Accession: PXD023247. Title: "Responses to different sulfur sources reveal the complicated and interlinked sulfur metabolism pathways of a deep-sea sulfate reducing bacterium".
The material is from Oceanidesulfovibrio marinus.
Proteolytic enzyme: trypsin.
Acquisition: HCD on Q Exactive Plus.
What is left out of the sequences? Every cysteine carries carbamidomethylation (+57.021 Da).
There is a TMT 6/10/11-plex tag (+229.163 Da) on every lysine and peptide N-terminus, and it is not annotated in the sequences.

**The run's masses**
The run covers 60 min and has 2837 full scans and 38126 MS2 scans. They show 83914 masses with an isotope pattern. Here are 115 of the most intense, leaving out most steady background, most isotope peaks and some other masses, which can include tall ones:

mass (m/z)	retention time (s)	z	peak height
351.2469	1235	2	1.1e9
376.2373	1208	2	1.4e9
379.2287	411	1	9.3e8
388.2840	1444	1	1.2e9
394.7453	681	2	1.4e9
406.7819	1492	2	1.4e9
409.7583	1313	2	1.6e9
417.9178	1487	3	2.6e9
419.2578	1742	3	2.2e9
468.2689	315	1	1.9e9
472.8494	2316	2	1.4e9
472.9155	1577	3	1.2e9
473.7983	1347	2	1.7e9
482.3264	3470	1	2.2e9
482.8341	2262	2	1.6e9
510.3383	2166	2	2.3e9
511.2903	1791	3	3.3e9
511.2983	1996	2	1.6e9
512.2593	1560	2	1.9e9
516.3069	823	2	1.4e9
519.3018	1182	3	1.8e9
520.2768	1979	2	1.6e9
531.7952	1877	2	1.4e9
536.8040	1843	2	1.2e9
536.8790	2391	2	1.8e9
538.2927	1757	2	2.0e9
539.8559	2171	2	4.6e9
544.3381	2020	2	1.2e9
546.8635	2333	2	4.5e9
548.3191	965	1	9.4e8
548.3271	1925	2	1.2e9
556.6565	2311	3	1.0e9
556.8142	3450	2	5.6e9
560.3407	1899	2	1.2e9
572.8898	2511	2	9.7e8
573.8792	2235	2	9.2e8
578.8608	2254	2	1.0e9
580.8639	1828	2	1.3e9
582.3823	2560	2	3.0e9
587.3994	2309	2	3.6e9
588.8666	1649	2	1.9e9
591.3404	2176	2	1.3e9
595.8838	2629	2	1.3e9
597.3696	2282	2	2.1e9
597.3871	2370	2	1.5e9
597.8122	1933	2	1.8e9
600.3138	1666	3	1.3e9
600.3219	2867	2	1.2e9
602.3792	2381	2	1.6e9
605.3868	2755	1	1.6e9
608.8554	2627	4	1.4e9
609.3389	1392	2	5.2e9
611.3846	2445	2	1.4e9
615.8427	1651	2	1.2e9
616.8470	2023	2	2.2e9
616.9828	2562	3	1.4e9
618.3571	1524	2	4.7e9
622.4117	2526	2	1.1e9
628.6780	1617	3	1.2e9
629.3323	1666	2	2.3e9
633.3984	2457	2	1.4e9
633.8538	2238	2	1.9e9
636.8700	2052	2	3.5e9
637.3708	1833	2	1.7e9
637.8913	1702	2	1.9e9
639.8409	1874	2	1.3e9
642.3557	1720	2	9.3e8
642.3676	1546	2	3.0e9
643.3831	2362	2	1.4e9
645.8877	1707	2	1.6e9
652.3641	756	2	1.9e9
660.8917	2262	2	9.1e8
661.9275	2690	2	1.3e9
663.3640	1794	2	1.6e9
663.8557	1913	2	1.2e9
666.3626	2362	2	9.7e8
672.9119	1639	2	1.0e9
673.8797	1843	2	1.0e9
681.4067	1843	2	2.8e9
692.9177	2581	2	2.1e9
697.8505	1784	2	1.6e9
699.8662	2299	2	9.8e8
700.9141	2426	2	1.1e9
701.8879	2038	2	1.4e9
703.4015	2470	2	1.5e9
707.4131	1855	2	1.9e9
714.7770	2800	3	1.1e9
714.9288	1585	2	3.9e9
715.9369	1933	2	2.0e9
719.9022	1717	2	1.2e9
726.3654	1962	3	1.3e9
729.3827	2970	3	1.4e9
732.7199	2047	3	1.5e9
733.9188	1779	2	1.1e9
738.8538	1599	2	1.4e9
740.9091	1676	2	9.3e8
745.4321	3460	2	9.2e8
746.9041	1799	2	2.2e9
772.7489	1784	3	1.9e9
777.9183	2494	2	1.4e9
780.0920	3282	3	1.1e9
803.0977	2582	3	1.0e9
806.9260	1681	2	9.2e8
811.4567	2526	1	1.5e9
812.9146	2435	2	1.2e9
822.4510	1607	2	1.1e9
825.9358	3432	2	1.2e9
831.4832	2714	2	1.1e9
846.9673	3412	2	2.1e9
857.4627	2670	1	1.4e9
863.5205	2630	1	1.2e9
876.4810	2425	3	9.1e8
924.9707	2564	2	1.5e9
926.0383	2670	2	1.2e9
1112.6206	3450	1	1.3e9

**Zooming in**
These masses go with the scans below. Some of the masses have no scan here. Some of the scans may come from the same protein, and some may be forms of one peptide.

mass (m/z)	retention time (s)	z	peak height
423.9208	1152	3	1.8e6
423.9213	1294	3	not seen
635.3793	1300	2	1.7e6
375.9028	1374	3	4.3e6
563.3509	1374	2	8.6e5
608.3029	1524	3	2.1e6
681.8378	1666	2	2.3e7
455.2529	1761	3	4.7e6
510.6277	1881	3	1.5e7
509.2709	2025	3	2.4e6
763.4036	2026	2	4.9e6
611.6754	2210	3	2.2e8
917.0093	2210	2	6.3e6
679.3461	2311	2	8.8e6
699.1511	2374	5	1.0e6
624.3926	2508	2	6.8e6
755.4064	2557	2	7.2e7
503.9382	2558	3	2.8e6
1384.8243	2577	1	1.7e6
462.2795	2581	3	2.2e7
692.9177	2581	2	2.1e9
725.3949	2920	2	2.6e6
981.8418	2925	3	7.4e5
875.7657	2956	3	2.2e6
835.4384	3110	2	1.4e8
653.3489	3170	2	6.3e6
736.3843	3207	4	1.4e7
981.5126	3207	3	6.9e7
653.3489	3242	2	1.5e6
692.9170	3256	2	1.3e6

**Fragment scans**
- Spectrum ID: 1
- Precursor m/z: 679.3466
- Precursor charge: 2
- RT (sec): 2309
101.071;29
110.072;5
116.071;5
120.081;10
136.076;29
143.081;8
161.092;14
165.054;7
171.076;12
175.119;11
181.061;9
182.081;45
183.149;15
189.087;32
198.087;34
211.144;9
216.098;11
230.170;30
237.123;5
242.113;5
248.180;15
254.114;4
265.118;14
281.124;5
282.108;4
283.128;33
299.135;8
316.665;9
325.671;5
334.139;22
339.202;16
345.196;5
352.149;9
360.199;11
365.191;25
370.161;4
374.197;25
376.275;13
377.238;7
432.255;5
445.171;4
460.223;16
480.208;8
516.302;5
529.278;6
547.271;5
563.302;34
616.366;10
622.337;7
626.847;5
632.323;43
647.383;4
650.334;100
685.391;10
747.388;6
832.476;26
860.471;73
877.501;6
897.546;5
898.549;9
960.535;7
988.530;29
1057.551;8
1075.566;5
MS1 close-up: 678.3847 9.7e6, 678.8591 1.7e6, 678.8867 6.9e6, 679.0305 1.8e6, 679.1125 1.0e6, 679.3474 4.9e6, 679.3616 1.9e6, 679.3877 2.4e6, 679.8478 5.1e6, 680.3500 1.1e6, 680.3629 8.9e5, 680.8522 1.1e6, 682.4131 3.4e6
Putative peptide: FGESPIQSTY, 99%
Source protein: Pyruvate:ferredoxin oxidoreductase (nifJ, A0ABX6NC80)
Annotation: y1 182.081; y2 283.128; y3 370.161; b1 377.238; b3 563.302; b4 650.334; b5 747.388; b6 860.471; b7 988.530; b8 1075.566; y2-H2O 265.118; y3-H2O 352.149; y4-H2O 480.208; b4-H2O 632.323; b8-H2O 1057.551; a4 622.337; a6 832.476; a7 960.535; internal-ST-CO 161.092; internal-ST-H2O 171.076; internal-PI-CO 183.149; internal-ST 189.087; internal-QS-H2O 198.087; internal-PI 211.144; internal-QS 216.098; internal-PIQ 339.202; immonium Q 101.071; immonium F 120.081; immonium Y 136.076; cleaved tag 230.170

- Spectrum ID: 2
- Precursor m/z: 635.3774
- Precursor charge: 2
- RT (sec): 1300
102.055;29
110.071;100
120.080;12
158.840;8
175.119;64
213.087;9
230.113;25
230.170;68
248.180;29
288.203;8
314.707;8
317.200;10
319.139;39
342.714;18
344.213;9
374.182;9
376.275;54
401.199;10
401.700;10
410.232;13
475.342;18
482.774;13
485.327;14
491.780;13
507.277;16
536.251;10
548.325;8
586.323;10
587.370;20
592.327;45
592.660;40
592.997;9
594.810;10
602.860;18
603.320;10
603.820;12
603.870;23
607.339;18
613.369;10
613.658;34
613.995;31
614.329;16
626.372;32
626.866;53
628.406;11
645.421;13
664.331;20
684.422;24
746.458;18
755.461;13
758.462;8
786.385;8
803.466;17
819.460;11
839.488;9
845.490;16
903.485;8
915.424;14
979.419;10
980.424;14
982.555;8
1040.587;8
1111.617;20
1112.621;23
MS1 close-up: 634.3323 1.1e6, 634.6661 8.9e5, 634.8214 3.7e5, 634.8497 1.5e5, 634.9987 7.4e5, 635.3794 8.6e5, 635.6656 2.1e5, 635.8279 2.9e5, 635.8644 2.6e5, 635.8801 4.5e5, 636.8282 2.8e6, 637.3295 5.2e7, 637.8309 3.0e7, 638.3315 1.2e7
Putative peptide: SGGITISHLR, 99%
Source protein: Pyruvate:ferredoxin oxidoreductase (nifJ, A0ABX6NC80)
Annotation: y1 175.119; y2 288.203; b1 317.200; b6 758.462; b7 845.490; b8 982.555; b8^2 491.780; b9^2 548.325; b8-H2O^2 482.774; precursor-H2O^2 626.372; precursor-NH3^2 626.866; immonium H 110.071; cleaved tag 230.170

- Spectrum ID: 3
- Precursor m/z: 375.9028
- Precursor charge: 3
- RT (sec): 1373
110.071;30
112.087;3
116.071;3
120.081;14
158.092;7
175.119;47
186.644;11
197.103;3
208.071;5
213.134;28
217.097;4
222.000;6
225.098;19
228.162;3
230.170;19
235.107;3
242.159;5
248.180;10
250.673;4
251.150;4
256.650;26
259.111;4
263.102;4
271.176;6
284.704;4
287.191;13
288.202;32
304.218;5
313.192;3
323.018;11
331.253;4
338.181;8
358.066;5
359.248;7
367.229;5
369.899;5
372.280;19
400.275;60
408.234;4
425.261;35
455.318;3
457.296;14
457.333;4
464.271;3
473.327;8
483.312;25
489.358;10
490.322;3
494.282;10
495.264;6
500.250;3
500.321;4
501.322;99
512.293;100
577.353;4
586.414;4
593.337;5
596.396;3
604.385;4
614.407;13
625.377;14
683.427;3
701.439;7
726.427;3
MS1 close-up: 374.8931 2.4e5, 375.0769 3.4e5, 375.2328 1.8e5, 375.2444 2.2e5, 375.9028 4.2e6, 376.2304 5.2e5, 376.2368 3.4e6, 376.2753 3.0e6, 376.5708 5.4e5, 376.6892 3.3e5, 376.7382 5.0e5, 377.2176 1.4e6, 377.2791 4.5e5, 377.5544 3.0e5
Relative to scan 2, the neutral mass is about 144.05 Da lighter. Shared peaks include that scan's y1 and y2. Shifted by that mass: scan 2's b6 to 614.407 (b4 here), b7 to 701.439 (b5 here).
Putative peptide: GITISHLR, 99%
Source protein: Pyruvate:ferredoxin oxidoreductase (nifJ, A0ABX6NC80)
Annotation: y1 175.119; y2 288.202; y3 425.261; y3^2 213.134; y4 512.293; y4^2 256.650; y5 625.377; y5^2 313.192; y6 726.427; b1 287.191; b2 400.275; b3 501.322; b4 614.407; b5 701.439; y1-NH3 158.092; y2-NH3 271.176; y3-NH3 408.234; y4-H2O 494.282; y4-NH3 495.264; b3-H2O 483.312; b4-H2O 596.396; b5-H2O 683.427; a2 372.280; a3 473.327; a4 586.414; precursor-H2O^3 369.899; internal-SH-CO 197.103; internal-SH 225.098; internal-HL 251.150; internal-ISH 338.181; immonium H 110.071; immonium R-NH3 112.087; cleaved tag 230.170

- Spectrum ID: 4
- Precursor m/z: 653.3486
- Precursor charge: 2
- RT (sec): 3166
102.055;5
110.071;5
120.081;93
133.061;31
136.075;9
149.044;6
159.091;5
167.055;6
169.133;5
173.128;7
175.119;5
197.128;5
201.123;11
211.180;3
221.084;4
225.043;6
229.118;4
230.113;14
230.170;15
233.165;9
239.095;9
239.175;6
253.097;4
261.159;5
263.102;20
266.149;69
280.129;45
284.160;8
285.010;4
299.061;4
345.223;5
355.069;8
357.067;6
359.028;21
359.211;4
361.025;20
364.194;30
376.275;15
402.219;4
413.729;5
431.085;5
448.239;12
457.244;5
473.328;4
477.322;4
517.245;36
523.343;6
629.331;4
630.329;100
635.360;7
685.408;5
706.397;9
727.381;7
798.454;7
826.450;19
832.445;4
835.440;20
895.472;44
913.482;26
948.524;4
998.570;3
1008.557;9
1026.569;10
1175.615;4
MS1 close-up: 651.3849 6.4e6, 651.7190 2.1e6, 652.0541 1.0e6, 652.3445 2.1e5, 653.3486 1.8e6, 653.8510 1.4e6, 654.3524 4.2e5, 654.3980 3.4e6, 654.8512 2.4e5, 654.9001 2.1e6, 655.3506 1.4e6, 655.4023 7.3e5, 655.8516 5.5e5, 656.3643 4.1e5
Putative peptide: GDDLPVSLFN, 99%
Source protein: Pyruvate:ferredoxin oxidoreductase (nifJ, A0ABX6NC80)
Annotation: y1 133.061; y2 280.129; b2 402.219; b3 517.245; b4 630.329; b5 727.381; b6 826.450; b7 913.482; b8 1026.569; y2-NH3 263.102; b7-H2O 895.472; b8-H2O 1008.557; a6 798.454; a8 998.570; internal-PV-CO 169.133; internal-SL-CO 173.128; internal-PV 197.128; internal-SL 201.123; internal-DL 229.118; internal-LF-CO 233.165; internal-LF 261.159; internal-PVS-H2O 266.149; internal-PVS 284.160; immonium F 120.081; cleaved tag 230.170

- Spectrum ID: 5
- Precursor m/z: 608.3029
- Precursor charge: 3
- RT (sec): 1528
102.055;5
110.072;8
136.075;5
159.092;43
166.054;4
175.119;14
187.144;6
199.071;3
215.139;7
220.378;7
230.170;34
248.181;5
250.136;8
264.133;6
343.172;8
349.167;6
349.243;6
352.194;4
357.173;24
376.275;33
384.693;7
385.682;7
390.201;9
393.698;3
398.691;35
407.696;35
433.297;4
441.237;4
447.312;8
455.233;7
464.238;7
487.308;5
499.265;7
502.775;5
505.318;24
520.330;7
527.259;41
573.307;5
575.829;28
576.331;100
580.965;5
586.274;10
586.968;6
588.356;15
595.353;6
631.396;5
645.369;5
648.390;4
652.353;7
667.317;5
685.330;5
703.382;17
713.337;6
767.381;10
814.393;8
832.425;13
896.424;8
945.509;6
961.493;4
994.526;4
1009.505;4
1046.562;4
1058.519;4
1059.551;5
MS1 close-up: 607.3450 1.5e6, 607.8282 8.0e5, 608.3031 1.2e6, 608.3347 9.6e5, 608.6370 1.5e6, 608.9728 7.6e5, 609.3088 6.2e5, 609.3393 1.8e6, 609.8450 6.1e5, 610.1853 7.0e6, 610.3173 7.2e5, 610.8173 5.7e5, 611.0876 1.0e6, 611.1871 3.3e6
Putative peptide: CHWTLEDM(+15.99)EK, 99%
Source protein: Pyruvate:ferredoxin oxidoreductase (nifJ, A0ABX6NC80)
Annotation: y1 376.275; y2 505.318; y3 652.353; y4 767.381; y5 896.424; y6 1009.505; b1 390.201; b2 527.259; b2^2 264.133; b3 713.337; b3^2 357.173; b4 814.393; b4^2 407.696; b5^2 464.238; b7^2 586.274; y2-H2O 487.308; y3-CH4SO 588.356; y4-CH4SO 703.382; y5-CH4SO 832.425; y6-CH4SO 945.509; y7-CH4SO 1046.562; b4-H2O^2 398.691; b5-H2O^2 455.233; a2 499.265; precursor-CH4SO^3 586.968; internal-TL-CO 187.144; internal-TL 215.139; immonium E 102.055; immonium H 110.072; immonium W 159.092; cleaved tag 230.170

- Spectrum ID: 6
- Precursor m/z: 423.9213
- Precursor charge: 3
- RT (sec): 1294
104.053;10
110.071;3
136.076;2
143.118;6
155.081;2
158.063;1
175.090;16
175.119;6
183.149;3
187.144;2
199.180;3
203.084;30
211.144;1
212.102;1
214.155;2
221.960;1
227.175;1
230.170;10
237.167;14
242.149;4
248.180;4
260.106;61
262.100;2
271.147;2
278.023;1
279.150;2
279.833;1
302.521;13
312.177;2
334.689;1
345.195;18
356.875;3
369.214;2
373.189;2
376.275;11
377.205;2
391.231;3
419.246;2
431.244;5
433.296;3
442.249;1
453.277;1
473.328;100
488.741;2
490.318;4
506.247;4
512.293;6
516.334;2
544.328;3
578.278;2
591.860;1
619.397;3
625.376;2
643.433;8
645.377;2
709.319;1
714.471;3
Compared with scan 3, this peptide measures about 144.06 Da heavier. The peaks in common include that scan's y1, y4 and y5. Shifted by that mass: that scan's b1 to 431.244 (b3 here), b2 to 544.328 (b4 here), b3 to 645.377 (b5 here).
Putative peptide: SGGITISHLR, 90%
Source protein: Pyruvate:ferredoxin oxidoreductase (nifJ, A0ABX6NC80)
Annotation: y1 175.119; y4 512.293; y5 625.376; b3 431.244; b4 544.328; b5 645.377; a4 516.334; immonium H 110.071; cleaved tag 230.170

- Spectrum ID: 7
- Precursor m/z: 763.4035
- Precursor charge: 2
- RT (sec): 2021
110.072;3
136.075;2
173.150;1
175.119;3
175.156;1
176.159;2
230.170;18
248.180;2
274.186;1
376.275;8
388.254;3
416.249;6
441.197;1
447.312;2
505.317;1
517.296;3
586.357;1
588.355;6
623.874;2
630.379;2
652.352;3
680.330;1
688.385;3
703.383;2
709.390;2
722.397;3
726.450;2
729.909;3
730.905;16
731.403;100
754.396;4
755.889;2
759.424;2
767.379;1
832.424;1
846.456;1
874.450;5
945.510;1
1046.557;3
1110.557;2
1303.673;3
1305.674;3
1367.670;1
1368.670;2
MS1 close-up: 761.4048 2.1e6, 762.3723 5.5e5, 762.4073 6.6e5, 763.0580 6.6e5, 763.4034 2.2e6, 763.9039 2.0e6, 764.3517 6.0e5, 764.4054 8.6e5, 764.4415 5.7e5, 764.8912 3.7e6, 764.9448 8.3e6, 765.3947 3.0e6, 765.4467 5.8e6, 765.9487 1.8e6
Compared with scan 5, this peptide measures about 297.09 Da lighter. The peaks in common include that scan's y1, y2, y3 and y4. Shifted by that mass: scan 5's b3 to 416.249 (b1 here), b4 to 517.296 (b2 here).
Putative peptide: WTLEDM(+15.99)EK, 99%
Source protein: Pyruvate:ferredoxin oxidoreductase (nifJ, A0ABX6NC80)
Annotation: y1 376.275; y2 505.317; y3 652.352; y4 767.379; y7 1110.557; b1 416.249; b2 517.296; b3 630.379; b4 759.424; b5 874.450; y3-CH4SO 588.355; y4-CH4SO 703.383; y5-CH4SO 832.424; y6-CH4SO 945.510; y7-CH4SO 1046.557; a1 388.254; a5 846.456; precursor-CH4SO^2 731.403; precursor-H2O^2 754.396; cleaved tag 230.170

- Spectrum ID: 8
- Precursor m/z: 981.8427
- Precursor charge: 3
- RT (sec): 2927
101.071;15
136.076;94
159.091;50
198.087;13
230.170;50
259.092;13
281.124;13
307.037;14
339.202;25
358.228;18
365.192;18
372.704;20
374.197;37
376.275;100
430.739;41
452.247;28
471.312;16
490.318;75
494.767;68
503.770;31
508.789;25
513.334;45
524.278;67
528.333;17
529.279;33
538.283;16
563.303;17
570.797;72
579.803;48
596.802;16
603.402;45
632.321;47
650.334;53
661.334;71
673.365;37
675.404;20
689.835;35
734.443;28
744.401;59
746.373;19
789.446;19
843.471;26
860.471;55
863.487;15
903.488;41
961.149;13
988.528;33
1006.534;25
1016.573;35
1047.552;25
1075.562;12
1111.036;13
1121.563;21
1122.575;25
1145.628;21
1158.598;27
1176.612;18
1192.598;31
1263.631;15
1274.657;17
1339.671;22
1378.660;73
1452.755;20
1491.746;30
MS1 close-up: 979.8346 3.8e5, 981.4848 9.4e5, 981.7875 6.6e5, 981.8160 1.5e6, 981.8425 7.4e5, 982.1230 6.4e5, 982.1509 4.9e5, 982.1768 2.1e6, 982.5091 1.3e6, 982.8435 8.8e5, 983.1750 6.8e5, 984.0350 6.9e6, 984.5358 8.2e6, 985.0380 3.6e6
Compared with scan 1, this peptide measures about 1585.83 Da heavier. Shared peaks include that scan's b3, b4, b6, b7 and b8.
Putative peptide: FGESPIQSTYLIN(+0.98)AADYVACHK, 95%
Source protein: Pyruvate:ferredoxin oxidoreductase (nifJ, A0ABX6NC80)
Annotation: y1 376.275; y2 513.334; y3 673.365; y4 744.401; y4^2 372.704; y5 843.471; y6 1006.534; y6^2 503.770; y7 1121.563; y8 1192.598; y8^2 596.802; y9 1263.631; y9^2 632.321; y10 1378.660; y10^2 689.835; y11 1491.746; y11^2 746.373; b3 563.303; b4 650.334; b6 860.471; b7 988.528; b8 1075.562; b9 1176.612; b10 1339.671; b11 1452.755; b9-H2O 1158.598; internal-PIQ 339.202; immonium Q 101.071; immonium Y 136.076; cleaved tag 230.170; y7 13C 1122.575

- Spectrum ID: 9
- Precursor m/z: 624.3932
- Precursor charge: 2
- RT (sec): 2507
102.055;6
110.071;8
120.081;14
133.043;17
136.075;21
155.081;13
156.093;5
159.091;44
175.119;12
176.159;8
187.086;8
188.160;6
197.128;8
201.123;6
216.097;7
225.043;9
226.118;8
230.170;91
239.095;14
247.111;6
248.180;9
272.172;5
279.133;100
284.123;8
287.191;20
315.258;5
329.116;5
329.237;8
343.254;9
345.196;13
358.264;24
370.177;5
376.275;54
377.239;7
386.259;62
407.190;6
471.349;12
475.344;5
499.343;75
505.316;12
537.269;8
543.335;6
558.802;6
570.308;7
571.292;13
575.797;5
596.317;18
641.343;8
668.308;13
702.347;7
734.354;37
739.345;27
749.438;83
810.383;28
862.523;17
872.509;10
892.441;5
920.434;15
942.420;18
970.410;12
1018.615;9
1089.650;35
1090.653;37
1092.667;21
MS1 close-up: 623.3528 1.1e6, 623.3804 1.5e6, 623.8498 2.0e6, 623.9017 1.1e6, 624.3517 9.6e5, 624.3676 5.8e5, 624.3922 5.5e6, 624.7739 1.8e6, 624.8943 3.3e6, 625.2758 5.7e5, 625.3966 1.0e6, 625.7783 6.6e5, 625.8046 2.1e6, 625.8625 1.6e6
Putative peptide: GVLPFEK, 90%
Source protein: Pyruvate:ferredoxin oxidoreductase (nifJ, A0ABX6NC80)
Annotation: y1 376.275; y2 505.316; y4 749.438; y5 862.523; b1 287.191; b2 386.259; b3 499.343; b6 872.509; a2 358.264; a3 471.349; immonium E 102.055; immonium F 120.081; cleaved tag 230.170

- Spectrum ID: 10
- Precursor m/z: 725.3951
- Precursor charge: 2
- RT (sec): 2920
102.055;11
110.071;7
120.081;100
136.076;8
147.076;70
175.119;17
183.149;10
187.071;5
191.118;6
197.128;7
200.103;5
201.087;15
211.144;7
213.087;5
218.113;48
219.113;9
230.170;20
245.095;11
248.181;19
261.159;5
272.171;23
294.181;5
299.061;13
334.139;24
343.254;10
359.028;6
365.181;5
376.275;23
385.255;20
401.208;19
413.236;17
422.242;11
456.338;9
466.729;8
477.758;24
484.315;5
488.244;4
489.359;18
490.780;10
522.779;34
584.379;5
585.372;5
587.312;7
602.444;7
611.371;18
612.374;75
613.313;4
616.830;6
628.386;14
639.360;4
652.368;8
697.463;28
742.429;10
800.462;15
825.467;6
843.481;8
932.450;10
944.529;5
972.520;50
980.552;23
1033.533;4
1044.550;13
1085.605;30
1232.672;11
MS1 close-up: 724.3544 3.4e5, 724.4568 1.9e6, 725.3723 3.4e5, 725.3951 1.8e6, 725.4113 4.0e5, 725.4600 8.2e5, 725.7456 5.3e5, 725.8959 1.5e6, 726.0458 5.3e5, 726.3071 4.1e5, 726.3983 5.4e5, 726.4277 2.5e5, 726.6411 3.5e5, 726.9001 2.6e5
Putative peptide: IIGDNTELFAQ, 99%
Source protein: Pyruvate:ferredoxin oxidoreductase (nifJ, A0ABX6NC80)
Annotation: y1 147.076; y2 218.113; y3 365.181; b1 343.254; b2 456.338; b4 628.386; b5 742.429; b6 843.481; b7 972.520; b8 1085.605; b9 1232.672; y2-H2O 200.103; y2-NH3 201.087; b6-H2O 825.467; a7 944.529; immonium E 102.055; immonium F 120.081; cleaved tag 230.170

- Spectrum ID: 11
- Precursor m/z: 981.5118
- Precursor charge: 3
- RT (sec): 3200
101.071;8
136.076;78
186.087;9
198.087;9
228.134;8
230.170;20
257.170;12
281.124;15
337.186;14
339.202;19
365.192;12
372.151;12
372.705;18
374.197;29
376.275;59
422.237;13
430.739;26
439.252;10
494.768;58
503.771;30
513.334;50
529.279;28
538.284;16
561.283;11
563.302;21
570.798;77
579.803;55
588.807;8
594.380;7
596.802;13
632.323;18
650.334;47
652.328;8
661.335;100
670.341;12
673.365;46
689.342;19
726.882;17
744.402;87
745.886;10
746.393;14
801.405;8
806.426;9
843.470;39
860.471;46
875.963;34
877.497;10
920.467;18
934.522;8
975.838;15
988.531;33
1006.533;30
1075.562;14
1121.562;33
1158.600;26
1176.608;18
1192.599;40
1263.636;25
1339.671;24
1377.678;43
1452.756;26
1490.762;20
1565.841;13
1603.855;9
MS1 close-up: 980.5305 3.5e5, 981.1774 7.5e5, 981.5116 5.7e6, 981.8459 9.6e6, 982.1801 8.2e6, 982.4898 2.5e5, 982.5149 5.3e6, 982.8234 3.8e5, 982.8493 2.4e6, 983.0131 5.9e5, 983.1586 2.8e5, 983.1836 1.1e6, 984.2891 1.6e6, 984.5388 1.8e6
Relative to scan 8, this peptide measures about 0.99 Da lighter. Shared peaks include that scan's y5, y6, y6^2, y7, y8, y8^2, y9 and y9^2. Moved by the same mass, divided by the ion's charge: that scan's y10 to 1377.678, y10^2 to 689.342, y11 to 1490.762, y11^2 to 745.886.
Putative peptide: FGESPIQSTYLINAADYVACHK, 99%
Source protein: Pyruvate:ferredoxin oxidoreductase (nifJ, A0ABX6NC80)
Annotation: y1 376.275; y2 513.334; y2^2 257.170; y3 673.365; y3^2 337.186; y4 744.402; y4^2 372.705; y5 843.470; y5^2 422.237; y6 1006.533; y6^2 503.771; y7 1121.562; y7^2 561.283; y8 1192.599; y8^2 596.802; y9 1263.636; y9^2 632.323; y10 1377.678; y10^2 689.342; y11 1490.762; y11^2 745.886; y12 1603.855; b3 563.302; b4 650.334; b6 860.471; b7 988.531; b8 1075.562; b9 1176.608; b10 1339.671; b11 1452.756; b12 1565.841; b9-H2O 1158.600; precursor-NH3^3 975.838; internal-NA 186.087; internal-IN 228.134; internal-PIQ 339.202; internal-NAAD 372.151; immonium Q 101.071; immonium Y 136.076; cleaved tag 230.170; y11^2 13C 746.393
Likely interfering peptide: GYDLQNPVEENIFDM(+15.99)GPADFAK, charge 3, m/z 982.16; its peaks: y3 594.380; b5 806.426; y6 877.497; b6 920.467; y7 934.522

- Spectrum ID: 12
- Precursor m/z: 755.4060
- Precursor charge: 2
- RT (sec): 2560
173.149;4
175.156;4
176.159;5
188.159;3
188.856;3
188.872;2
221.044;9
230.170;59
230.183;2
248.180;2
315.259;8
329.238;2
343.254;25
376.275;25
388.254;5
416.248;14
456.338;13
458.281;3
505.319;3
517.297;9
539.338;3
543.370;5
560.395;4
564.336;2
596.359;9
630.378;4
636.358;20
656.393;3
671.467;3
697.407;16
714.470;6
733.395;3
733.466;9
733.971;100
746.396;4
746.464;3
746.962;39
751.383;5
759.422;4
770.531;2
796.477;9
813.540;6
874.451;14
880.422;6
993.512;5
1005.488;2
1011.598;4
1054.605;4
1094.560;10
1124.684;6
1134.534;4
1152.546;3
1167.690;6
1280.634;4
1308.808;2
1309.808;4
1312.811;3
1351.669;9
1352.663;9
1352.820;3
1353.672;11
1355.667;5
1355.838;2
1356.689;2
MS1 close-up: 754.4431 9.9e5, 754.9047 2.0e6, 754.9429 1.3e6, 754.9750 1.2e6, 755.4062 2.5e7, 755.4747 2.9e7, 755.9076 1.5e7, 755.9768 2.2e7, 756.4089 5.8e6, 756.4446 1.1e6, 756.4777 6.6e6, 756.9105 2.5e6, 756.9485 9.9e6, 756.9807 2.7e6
Against scan 7, this peptide measures about 16.00 Da lighter. The peaks in common include that scan's b1, b2, b3, b4, b5, y1 and y2. Moved by the same mass: scan 7's y3 to 636.358, y4 to 751.383, y7 to 1094.560.
Putative peptide: WTLEDMEK, 99%
Source protein: Pyruvate:ferredoxin oxidoreductase (nifJ, A0ABX6NC80)
Annotation: y1 376.275; y2 505.319; y3 636.358; y4 751.383; y5 880.422; y6 993.512; y7 1094.560; b1 416.248; b2 517.297; b3 630.378; b4 759.422; b5 874.451; b6 1005.488; b7 1134.534; a1 388.254; precursor-H2O^2 746.396; cleaved tag 230.170

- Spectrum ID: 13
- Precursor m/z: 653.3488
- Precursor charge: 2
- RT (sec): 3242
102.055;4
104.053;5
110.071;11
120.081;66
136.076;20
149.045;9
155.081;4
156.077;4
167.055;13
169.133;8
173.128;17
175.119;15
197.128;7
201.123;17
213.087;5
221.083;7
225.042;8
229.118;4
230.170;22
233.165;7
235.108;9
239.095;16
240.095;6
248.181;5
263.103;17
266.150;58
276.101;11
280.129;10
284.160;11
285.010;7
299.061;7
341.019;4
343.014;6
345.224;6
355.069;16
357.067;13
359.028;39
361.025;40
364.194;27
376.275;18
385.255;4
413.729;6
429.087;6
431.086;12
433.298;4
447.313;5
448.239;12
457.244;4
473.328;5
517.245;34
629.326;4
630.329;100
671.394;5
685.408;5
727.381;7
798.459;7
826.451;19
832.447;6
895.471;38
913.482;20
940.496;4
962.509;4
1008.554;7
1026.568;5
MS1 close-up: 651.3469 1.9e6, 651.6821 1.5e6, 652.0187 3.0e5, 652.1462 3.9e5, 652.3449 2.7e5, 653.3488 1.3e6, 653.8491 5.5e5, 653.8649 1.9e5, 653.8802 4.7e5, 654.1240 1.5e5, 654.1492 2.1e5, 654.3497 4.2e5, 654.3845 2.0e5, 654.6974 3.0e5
The same precursor as scan 4. The peaks in common include scan 4's b3, b4, b5, b6, b7, b8 and y2.
Putative peptide: GDDLPVSLFN, 99%
Source protein: Pyruvate:ferredoxin oxidoreductase (nifJ, A0ABX6NC80)
Annotation: y2 280.129; b3 517.245; b4 630.329; b5 727.381; b6 826.451; b7 913.482; b8 1026.568; y2-NH3 263.103; b7-H2O 895.471; b8-H2O 1008.554; a6 798.459; internal-PVS-H2O 266.150; internal-PVS 284.160; immonium F 120.081; cleaved tag 230.170

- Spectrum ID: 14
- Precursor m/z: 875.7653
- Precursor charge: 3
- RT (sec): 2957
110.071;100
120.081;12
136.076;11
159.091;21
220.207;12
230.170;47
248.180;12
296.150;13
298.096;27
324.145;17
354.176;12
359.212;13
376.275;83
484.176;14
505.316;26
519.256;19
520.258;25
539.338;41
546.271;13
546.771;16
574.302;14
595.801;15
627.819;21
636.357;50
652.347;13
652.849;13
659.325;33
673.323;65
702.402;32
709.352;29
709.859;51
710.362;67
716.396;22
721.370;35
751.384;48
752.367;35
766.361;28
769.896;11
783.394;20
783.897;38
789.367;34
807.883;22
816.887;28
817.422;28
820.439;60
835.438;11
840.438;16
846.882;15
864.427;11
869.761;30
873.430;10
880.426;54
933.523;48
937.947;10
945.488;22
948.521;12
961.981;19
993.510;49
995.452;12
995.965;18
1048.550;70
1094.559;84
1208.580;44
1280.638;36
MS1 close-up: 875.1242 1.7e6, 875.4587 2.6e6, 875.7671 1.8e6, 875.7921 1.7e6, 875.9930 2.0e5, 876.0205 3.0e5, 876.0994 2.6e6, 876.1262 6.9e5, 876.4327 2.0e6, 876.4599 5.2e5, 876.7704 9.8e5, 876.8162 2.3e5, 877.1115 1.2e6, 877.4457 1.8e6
Compared with scan 12, this peptide measures about 1115.48 Da heavier. The peaks in common include that scan's y1, y2, y3, y4, y5, y6 and y7.
Putative peptide: EGGTFVLN(+0.98)CHWTLEDMEK, 99%
Source protein: Pyruvate:ferredoxin oxidoreductase (nifJ, A0ABX6NC80)
Annotation: y1 376.275; y2 505.316; y3 636.357; y4 751.384; y5 880.426; y6 993.510; y7 1094.559; y8 1280.638; y9^2 709.352; y10^2 789.367; y11^2 846.882; b1 359.212; b4 574.302; b5 721.370; b6 820.439; b7 933.523; b8 1048.550; b9 1208.580; b10^2 673.323; b11^2 766.361; b12^2 816.887; b13^2 873.430; b14^2 937.947; b12-H2O^2 807.883; b13-H2O^2 864.427; precursor-H2O^3 869.761; internal-HW-CO 296.150; internal-CH 298.096; internal-HW 324.145; internal-CHW 484.176; immonium H 110.071; immonium F 120.081; immonium W 159.091; cleaved tag 230.170

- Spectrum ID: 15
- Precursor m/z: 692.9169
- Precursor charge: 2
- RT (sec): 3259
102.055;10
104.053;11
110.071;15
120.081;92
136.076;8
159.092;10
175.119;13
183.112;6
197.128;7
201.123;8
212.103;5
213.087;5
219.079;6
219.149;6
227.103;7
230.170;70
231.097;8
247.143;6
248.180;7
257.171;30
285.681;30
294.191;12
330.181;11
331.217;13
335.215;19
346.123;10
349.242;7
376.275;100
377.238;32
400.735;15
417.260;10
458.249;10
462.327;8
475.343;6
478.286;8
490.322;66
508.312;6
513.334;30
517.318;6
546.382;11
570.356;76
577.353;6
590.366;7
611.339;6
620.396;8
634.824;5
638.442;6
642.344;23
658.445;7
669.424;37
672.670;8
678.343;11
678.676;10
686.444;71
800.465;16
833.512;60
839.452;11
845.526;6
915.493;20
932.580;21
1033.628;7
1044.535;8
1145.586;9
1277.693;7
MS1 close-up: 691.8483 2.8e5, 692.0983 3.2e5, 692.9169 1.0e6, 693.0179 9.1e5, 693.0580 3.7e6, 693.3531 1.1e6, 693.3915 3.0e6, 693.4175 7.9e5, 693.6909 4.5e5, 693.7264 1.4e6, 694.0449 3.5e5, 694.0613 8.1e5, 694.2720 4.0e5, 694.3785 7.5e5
Putative peptide: FYAIDAVK, 99%
Source protein: Pyruvate:ferredoxin oxidoreductase (nifJ, A0ABX6NC80)
Annotation: y1 376.275; y2 475.343; y3 546.382; y6 845.526; b1 377.238; b3 611.339; b5 839.452; a1 349.242; immonium F 120.081; immonium Y 136.076; cleaved tag 230.170

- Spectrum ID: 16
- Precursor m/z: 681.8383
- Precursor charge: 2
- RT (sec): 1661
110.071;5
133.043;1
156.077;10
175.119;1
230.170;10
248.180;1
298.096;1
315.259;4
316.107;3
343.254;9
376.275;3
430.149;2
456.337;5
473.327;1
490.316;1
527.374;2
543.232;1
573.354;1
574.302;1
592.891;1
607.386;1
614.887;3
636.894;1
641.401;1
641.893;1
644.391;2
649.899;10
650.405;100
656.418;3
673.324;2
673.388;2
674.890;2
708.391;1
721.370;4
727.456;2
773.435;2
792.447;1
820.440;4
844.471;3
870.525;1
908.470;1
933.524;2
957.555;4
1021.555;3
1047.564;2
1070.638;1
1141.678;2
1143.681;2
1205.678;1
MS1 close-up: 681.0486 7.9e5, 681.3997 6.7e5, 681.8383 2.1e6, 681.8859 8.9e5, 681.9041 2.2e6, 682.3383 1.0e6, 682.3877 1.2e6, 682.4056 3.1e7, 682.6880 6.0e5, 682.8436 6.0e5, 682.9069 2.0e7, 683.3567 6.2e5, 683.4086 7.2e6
Against scan 14, the neutral mass is about 1262.61 Da lighter. Shared peaks include that scan's b4, b5, b6 and b7.
Putative peptide: EGGTFVLNCH, 99%
Source protein: Pyruvate:ferredoxin oxidoreductase (nifJ, A0ABX6NC80)
Annotation: y1 156.077; y2 316.107; y3 430.149; y4 543.232; b4 574.302; b5 721.370; b6 820.440; b7 933.524; b8 1047.564; y2-H2O 298.096; a6 792.447; precursor-NH3^2 673.324; immonium H 110.071; immonium C(cam) 133.043; cleaved tag 230.170

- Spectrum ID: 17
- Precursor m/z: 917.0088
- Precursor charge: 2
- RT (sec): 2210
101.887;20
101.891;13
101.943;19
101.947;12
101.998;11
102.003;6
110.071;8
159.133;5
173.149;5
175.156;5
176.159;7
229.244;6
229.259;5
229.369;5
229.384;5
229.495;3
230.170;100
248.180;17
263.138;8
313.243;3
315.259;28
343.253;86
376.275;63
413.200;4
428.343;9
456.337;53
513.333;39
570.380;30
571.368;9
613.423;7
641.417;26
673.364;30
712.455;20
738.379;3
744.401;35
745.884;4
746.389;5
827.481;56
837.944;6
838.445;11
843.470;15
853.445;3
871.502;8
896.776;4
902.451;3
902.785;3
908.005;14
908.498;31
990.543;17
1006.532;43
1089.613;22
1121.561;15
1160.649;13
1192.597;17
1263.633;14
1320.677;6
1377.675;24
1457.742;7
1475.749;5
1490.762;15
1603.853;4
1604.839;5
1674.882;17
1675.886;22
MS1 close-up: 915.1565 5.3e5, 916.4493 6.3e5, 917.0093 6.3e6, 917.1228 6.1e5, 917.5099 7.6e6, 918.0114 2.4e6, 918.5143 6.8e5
Against scan 11, the neutral mass is about 1109.51 Da lighter. The peaks in common include that scan's y5, y6, y7, y8, y9, y10, y11 and y11^2. Shifted by that mass: that scan's b11 to 343.253 (b1 here), b12 to 456.337 (b2 here).
Putative peptide: LINAADYVACHK, 99%
Source protein: Pyruvate:ferredoxin oxidoreductase (nifJ, A0ABX6NC80)
Annotation: y1 376.275; y2 513.333; y3 673.364; y4 744.401; y5 843.470; y6 1006.532; y7 1121.561; y8 1192.597; y9 1263.633; y10 1377.675; y11 1490.762; y11^2 745.884; b1 343.253; b2 456.337; b3 570.380; b4 641.417; b5 712.455; b6 827.481; b7 990.543; b8 1089.613; b9 1160.649; b10 1320.677; b11 1457.742; a1 315.259; a2 428.343; a4 613.423; precursor-H2O^2 908.005; precursor-NH3^2 908.498; internal-YV 263.138; immonium H 110.071; cleaved tag 230.170; y11^2 13C 746.389

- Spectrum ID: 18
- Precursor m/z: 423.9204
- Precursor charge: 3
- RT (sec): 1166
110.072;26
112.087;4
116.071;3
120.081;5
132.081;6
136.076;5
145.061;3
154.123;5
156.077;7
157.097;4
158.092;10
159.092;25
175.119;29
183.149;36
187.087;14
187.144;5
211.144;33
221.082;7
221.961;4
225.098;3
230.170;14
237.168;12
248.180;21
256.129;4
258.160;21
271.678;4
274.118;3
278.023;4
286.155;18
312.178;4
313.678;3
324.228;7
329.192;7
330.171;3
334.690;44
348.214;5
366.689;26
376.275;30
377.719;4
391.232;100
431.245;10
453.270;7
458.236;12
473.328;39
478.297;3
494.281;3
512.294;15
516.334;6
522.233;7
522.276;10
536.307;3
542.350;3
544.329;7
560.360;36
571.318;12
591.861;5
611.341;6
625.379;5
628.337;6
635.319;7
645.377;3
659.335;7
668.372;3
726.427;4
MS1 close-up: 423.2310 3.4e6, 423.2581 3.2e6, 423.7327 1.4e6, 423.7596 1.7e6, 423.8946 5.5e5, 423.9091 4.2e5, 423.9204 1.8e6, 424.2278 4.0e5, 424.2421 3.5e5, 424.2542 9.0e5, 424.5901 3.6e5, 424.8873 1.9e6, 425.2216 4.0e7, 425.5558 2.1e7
The same precursor as scan 6, but 2 min earlier. Shared peaks include scan 6's b3, b4, b5, y1, y4 and y5.
Putative peptide: SGGITISHLR, 90%
Source protein: Pyruvate:ferredoxin oxidoreductase (nifJ, A0ABX6NC80)
Annotation: y1 175.119; y4 512.294; y5 625.379; y6 726.427; b3 431.245; b4 544.329; b5 645.377; y1-NH3 158.092; y4-H2O 494.281; a4 516.334; immonium H 110.072; immonium R-NH3 112.087; cleaved tag 230.170

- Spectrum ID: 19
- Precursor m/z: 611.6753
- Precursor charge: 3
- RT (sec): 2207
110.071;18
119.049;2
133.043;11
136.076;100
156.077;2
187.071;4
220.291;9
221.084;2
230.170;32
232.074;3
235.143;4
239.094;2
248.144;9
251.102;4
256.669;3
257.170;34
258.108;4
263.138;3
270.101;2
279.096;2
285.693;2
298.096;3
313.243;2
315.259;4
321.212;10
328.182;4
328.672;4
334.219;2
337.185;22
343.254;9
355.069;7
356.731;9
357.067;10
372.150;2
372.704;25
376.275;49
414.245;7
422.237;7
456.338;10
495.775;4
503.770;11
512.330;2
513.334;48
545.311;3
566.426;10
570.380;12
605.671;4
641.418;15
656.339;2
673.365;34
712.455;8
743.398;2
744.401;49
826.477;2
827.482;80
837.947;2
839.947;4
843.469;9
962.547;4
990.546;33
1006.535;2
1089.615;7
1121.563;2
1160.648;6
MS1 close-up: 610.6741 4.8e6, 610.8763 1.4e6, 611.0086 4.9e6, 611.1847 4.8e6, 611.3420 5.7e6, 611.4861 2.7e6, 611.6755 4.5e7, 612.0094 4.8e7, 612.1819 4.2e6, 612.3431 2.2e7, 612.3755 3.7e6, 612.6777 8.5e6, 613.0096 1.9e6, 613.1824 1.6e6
Same neutral mass as scan 17, in a different charge state and at about the same time. The peaks in common include that scan's b9, y1, y2, y3, y4, y5, y6 and y7.
Putative peptide: LINAADYVACHK, 99%
Source protein: Pyruvate:ferredoxin oxidoreductase (nifJ, A0ABX6NC80)
Annotation: y1 376.275; y2 513.334; y2^2 257.170; y3 673.365; y3^2 337.185; y4 744.401; y4^2 372.704; y5 843.469; y5^2 422.237; y6 1006.535; y6^2 503.770; y7 1121.563; b1 343.254; b2 456.338; b3 570.380; b4 641.418; b5 712.455; b6 827.482; b7 990.546; b8 1089.615; b9 1160.648; y3-NH3 656.339; y3-NH3^2 328.672; a1 315.259; a7 962.547; precursor-H2O^3 605.671; internal-AD 187.071; internal-AC 232.074; internal-YV-CO 235.143; internal-DY-CO 251.102; internal-AAD 258.108; internal-YV 263.138; internal-CH-CO 270.101; internal-DY 279.096; internal-CH 298.096; internal-NAAD 372.150; immonium H 110.071; immonium C(cam) 133.043; immonium Y 136.076; cleaved tag 230.170

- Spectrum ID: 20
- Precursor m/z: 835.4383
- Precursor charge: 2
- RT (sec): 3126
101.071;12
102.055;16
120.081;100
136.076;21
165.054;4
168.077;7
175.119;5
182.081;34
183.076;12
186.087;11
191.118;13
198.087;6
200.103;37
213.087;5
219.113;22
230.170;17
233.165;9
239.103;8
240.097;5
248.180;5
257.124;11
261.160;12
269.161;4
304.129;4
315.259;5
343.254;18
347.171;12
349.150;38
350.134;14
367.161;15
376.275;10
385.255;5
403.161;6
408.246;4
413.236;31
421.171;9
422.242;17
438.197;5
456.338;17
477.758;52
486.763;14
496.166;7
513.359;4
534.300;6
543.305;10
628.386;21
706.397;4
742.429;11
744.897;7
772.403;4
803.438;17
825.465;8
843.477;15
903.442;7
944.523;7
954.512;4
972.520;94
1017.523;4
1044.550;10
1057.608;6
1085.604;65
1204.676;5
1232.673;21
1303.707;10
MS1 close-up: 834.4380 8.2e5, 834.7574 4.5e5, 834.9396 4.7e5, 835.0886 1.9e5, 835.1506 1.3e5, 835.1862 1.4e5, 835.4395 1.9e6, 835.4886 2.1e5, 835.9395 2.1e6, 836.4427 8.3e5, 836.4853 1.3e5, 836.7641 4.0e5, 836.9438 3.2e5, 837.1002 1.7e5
Relative to scan 10, this peptide measures about 220.09 Da heavier. Recurring here: that scan's b1, b2, b4, b5, b6, b7, b8 and b9. Shifted by that mass: that scan's y1 to 367.161 (y3 here), y2 to 438.197 (y4 here).
Putative peptide: IIGDNTELFAQGY, 99%
Source protein: Pyruvate:ferredoxin oxidoreductase (nifJ, A0ABX6NC80)
Annotation: y1 182.081; y2 239.103; y3 367.161; y4 438.197; b1 343.254; b2 456.338; b3 513.359; b4 628.386; b5 742.429; b6 843.477; b7 972.520; b8 1085.604; b9 1232.673; b10 1303.707; y3-H2O 349.150; y3-NH3 350.134; y4-NH3 421.171; b6-H2O 825.465; b7-H2O 954.512; a1 315.259; a7 944.523; a8 1057.608; a9 1204.676; internal-QG 186.087; internal-FA-CO 191.118; internal-AQ 200.103; internal-FA 219.113; internal-LF-CO 233.165; internal-AQG 257.124; internal-LF 261.160; internal-FAQ 347.171; immonium Q 101.071; immonium E 102.055; immonium F 120.081; immonium Y 136.076; cleaved tag 230.170

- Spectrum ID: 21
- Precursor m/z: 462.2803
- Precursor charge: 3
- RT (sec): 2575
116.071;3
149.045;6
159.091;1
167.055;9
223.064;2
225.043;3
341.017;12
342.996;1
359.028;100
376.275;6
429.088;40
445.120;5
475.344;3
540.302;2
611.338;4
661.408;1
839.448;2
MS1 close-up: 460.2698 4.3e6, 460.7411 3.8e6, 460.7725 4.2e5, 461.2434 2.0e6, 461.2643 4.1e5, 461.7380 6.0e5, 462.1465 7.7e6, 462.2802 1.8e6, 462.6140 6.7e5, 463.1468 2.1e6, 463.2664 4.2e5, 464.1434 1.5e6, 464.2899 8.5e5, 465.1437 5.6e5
Same neutral mass as scan 15, at another charge, but 11 min earlier. The peaks in common include scan 15's b3, b5, y1 and y2.
Putative peptide: FYAIDAVK, 90%
Source protein: Pyruvate:ferredoxin oxidoreductase (nifJ, A0ABX6NC80)
Annotation: y1 376.275; y2 475.344; y4 661.408; b2 540.302; b3 611.338; b5 839.448

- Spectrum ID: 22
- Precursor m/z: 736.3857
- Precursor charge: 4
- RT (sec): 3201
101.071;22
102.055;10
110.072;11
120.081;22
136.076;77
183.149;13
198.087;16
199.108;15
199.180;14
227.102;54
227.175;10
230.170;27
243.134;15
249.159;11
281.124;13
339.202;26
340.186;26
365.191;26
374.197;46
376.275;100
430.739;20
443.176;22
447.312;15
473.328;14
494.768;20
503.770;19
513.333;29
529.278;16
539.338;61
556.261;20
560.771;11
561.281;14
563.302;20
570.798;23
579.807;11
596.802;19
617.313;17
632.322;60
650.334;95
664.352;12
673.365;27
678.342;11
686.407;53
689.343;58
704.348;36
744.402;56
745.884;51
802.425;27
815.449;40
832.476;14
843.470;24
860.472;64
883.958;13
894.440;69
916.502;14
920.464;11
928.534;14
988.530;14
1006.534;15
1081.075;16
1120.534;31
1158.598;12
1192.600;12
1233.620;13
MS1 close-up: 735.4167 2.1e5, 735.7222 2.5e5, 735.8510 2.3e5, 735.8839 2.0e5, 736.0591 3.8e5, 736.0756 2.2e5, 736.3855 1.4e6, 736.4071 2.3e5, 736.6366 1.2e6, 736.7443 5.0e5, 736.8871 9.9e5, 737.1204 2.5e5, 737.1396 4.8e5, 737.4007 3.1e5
Same neutral mass as scan 11, in a different charge state and at about the same time. Recurring here: that scan's y6, y6^2, y7^2, y8, y8^2, y9^2, y10^2 and y11^2.
Putative peptide: FGESPIQSTYLINAADYVACHK, 99%
Source protein: Pyruvate:ferredoxin oxidoreductase (nifJ, A0ABX6NC80)
Annotation: y1 376.275; y2 513.333; y3 673.365; y4 744.402; y5 843.470; y6 1006.534; y6^2 503.770; y7^2 561.281; y8 1192.600; y8^2 596.802; y9^2 632.322; y10^2 689.343; y11^2 745.884; y12^2 802.425; y13^2 883.958; b3 563.302; b4 650.334; b6 860.472; b7 988.530; b9-H2O 1158.598; a6 832.476; internal-LI-CO 199.180; internal-LI 227.175; internal-PIQ 339.202; immonium Q 101.071; immonium E 102.055; immonium H 110.072; immonium F 120.081; immonium Y 136.076; cleaved tag 230.170

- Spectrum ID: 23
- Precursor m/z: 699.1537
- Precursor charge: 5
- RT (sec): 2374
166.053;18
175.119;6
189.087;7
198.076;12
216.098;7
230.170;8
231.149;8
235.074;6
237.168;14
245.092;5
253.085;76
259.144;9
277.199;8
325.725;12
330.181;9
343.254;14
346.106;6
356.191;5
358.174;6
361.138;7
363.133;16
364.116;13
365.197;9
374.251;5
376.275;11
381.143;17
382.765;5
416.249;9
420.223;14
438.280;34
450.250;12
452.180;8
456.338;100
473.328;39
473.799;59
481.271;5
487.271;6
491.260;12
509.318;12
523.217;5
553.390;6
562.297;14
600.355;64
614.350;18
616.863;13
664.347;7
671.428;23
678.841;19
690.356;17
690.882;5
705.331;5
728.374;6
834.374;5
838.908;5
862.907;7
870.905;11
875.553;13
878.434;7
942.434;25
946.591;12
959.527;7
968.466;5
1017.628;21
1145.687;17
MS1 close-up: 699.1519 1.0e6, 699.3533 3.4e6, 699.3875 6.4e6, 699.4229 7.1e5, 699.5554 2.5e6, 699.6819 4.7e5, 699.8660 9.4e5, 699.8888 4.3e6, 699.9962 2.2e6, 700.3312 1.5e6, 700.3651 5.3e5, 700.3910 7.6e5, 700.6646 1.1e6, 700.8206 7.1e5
Putative peptide: NHFTIGINDDVTNTSLDYDHSLDTTPK, 90%
Source protein: Pyruvate:ferredoxin oxidoreductase (nifJ, A0ABX6NC80)
Annotation: y1 376.275; y2 473.328; y2^2 237.168; b2 481.271; b4^2 365.197; b6^2 450.250; b10^2 678.841; b11^2 728.374; y7-NH3^2 487.271; b4-H2O^2 356.191; cleaved tag 230.170

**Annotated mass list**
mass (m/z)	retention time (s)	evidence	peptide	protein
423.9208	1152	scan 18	SGGITISHLR	nifJ
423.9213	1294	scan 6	SGGITISHLR	nifJ
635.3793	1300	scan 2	SGGITISHLR	nifJ
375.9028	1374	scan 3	GITISHLR	nifJ
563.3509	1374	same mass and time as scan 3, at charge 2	GITISHLR	nifJ
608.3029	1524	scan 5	CHWTLEDM(+15.99)EK	nifJ
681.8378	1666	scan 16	EGGTFVLNCH	nifJ
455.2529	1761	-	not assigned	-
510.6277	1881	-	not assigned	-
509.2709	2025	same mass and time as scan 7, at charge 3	WTLEDM(+15.99)EK	nifJ
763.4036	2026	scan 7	WTLEDM(+15.99)EK	nifJ
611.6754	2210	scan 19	LINAADYVACHK	nifJ
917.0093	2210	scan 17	LINAADYVACHK	nifJ
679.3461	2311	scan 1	FGESPIQSTY	nifJ
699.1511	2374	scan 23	NHFTIGINDDVTNTSLDYDHSLDTTPK	nifJ
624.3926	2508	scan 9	GVLPFEK	nifJ
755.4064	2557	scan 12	WTLEDMEK	nifJ
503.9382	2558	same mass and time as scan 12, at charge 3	WTLEDMEK	nifJ
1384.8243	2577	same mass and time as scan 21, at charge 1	FYAIDAVK	nifJ
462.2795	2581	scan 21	FYAIDAVK	nifJ
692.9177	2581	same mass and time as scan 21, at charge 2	FYAIDAVK	nifJ
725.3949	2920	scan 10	IIGDNTELFAQ	nifJ
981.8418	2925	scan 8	FGESPIQSTYLIN(+0.98)AADYVACHK	nifJ
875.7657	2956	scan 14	EGGTFVLN(+0.98)CHWTLEDMEK	nifJ
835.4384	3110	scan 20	IIGDNTELFAQGY	nifJ
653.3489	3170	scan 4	GDDLPVSLFN	nifJ
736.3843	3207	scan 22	FGESPIQSTYLINAADYVACHK	nifJ
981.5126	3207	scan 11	FGESPIQSTYLINAADYVACHK	nifJ
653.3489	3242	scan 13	GDDLPVSLFN	nifJ
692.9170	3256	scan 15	FYAIDAVK	nifJ

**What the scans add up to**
- Scans 1, 2, 3, 4, 5, 6, 7, 8, 9, 10, 11, 12, 13, 14, 15, 16, 17, 18, 19, 20, 21, 22 and 23: 15 peptides of Pyruvate:ferredoxin oxidoreductase (nifJ, A0ABX6NC80). These scans cover residues 387-413, 438-450, 458-489, 504-521, 538-545, 569-575 and 648-657 of its 1219 residues.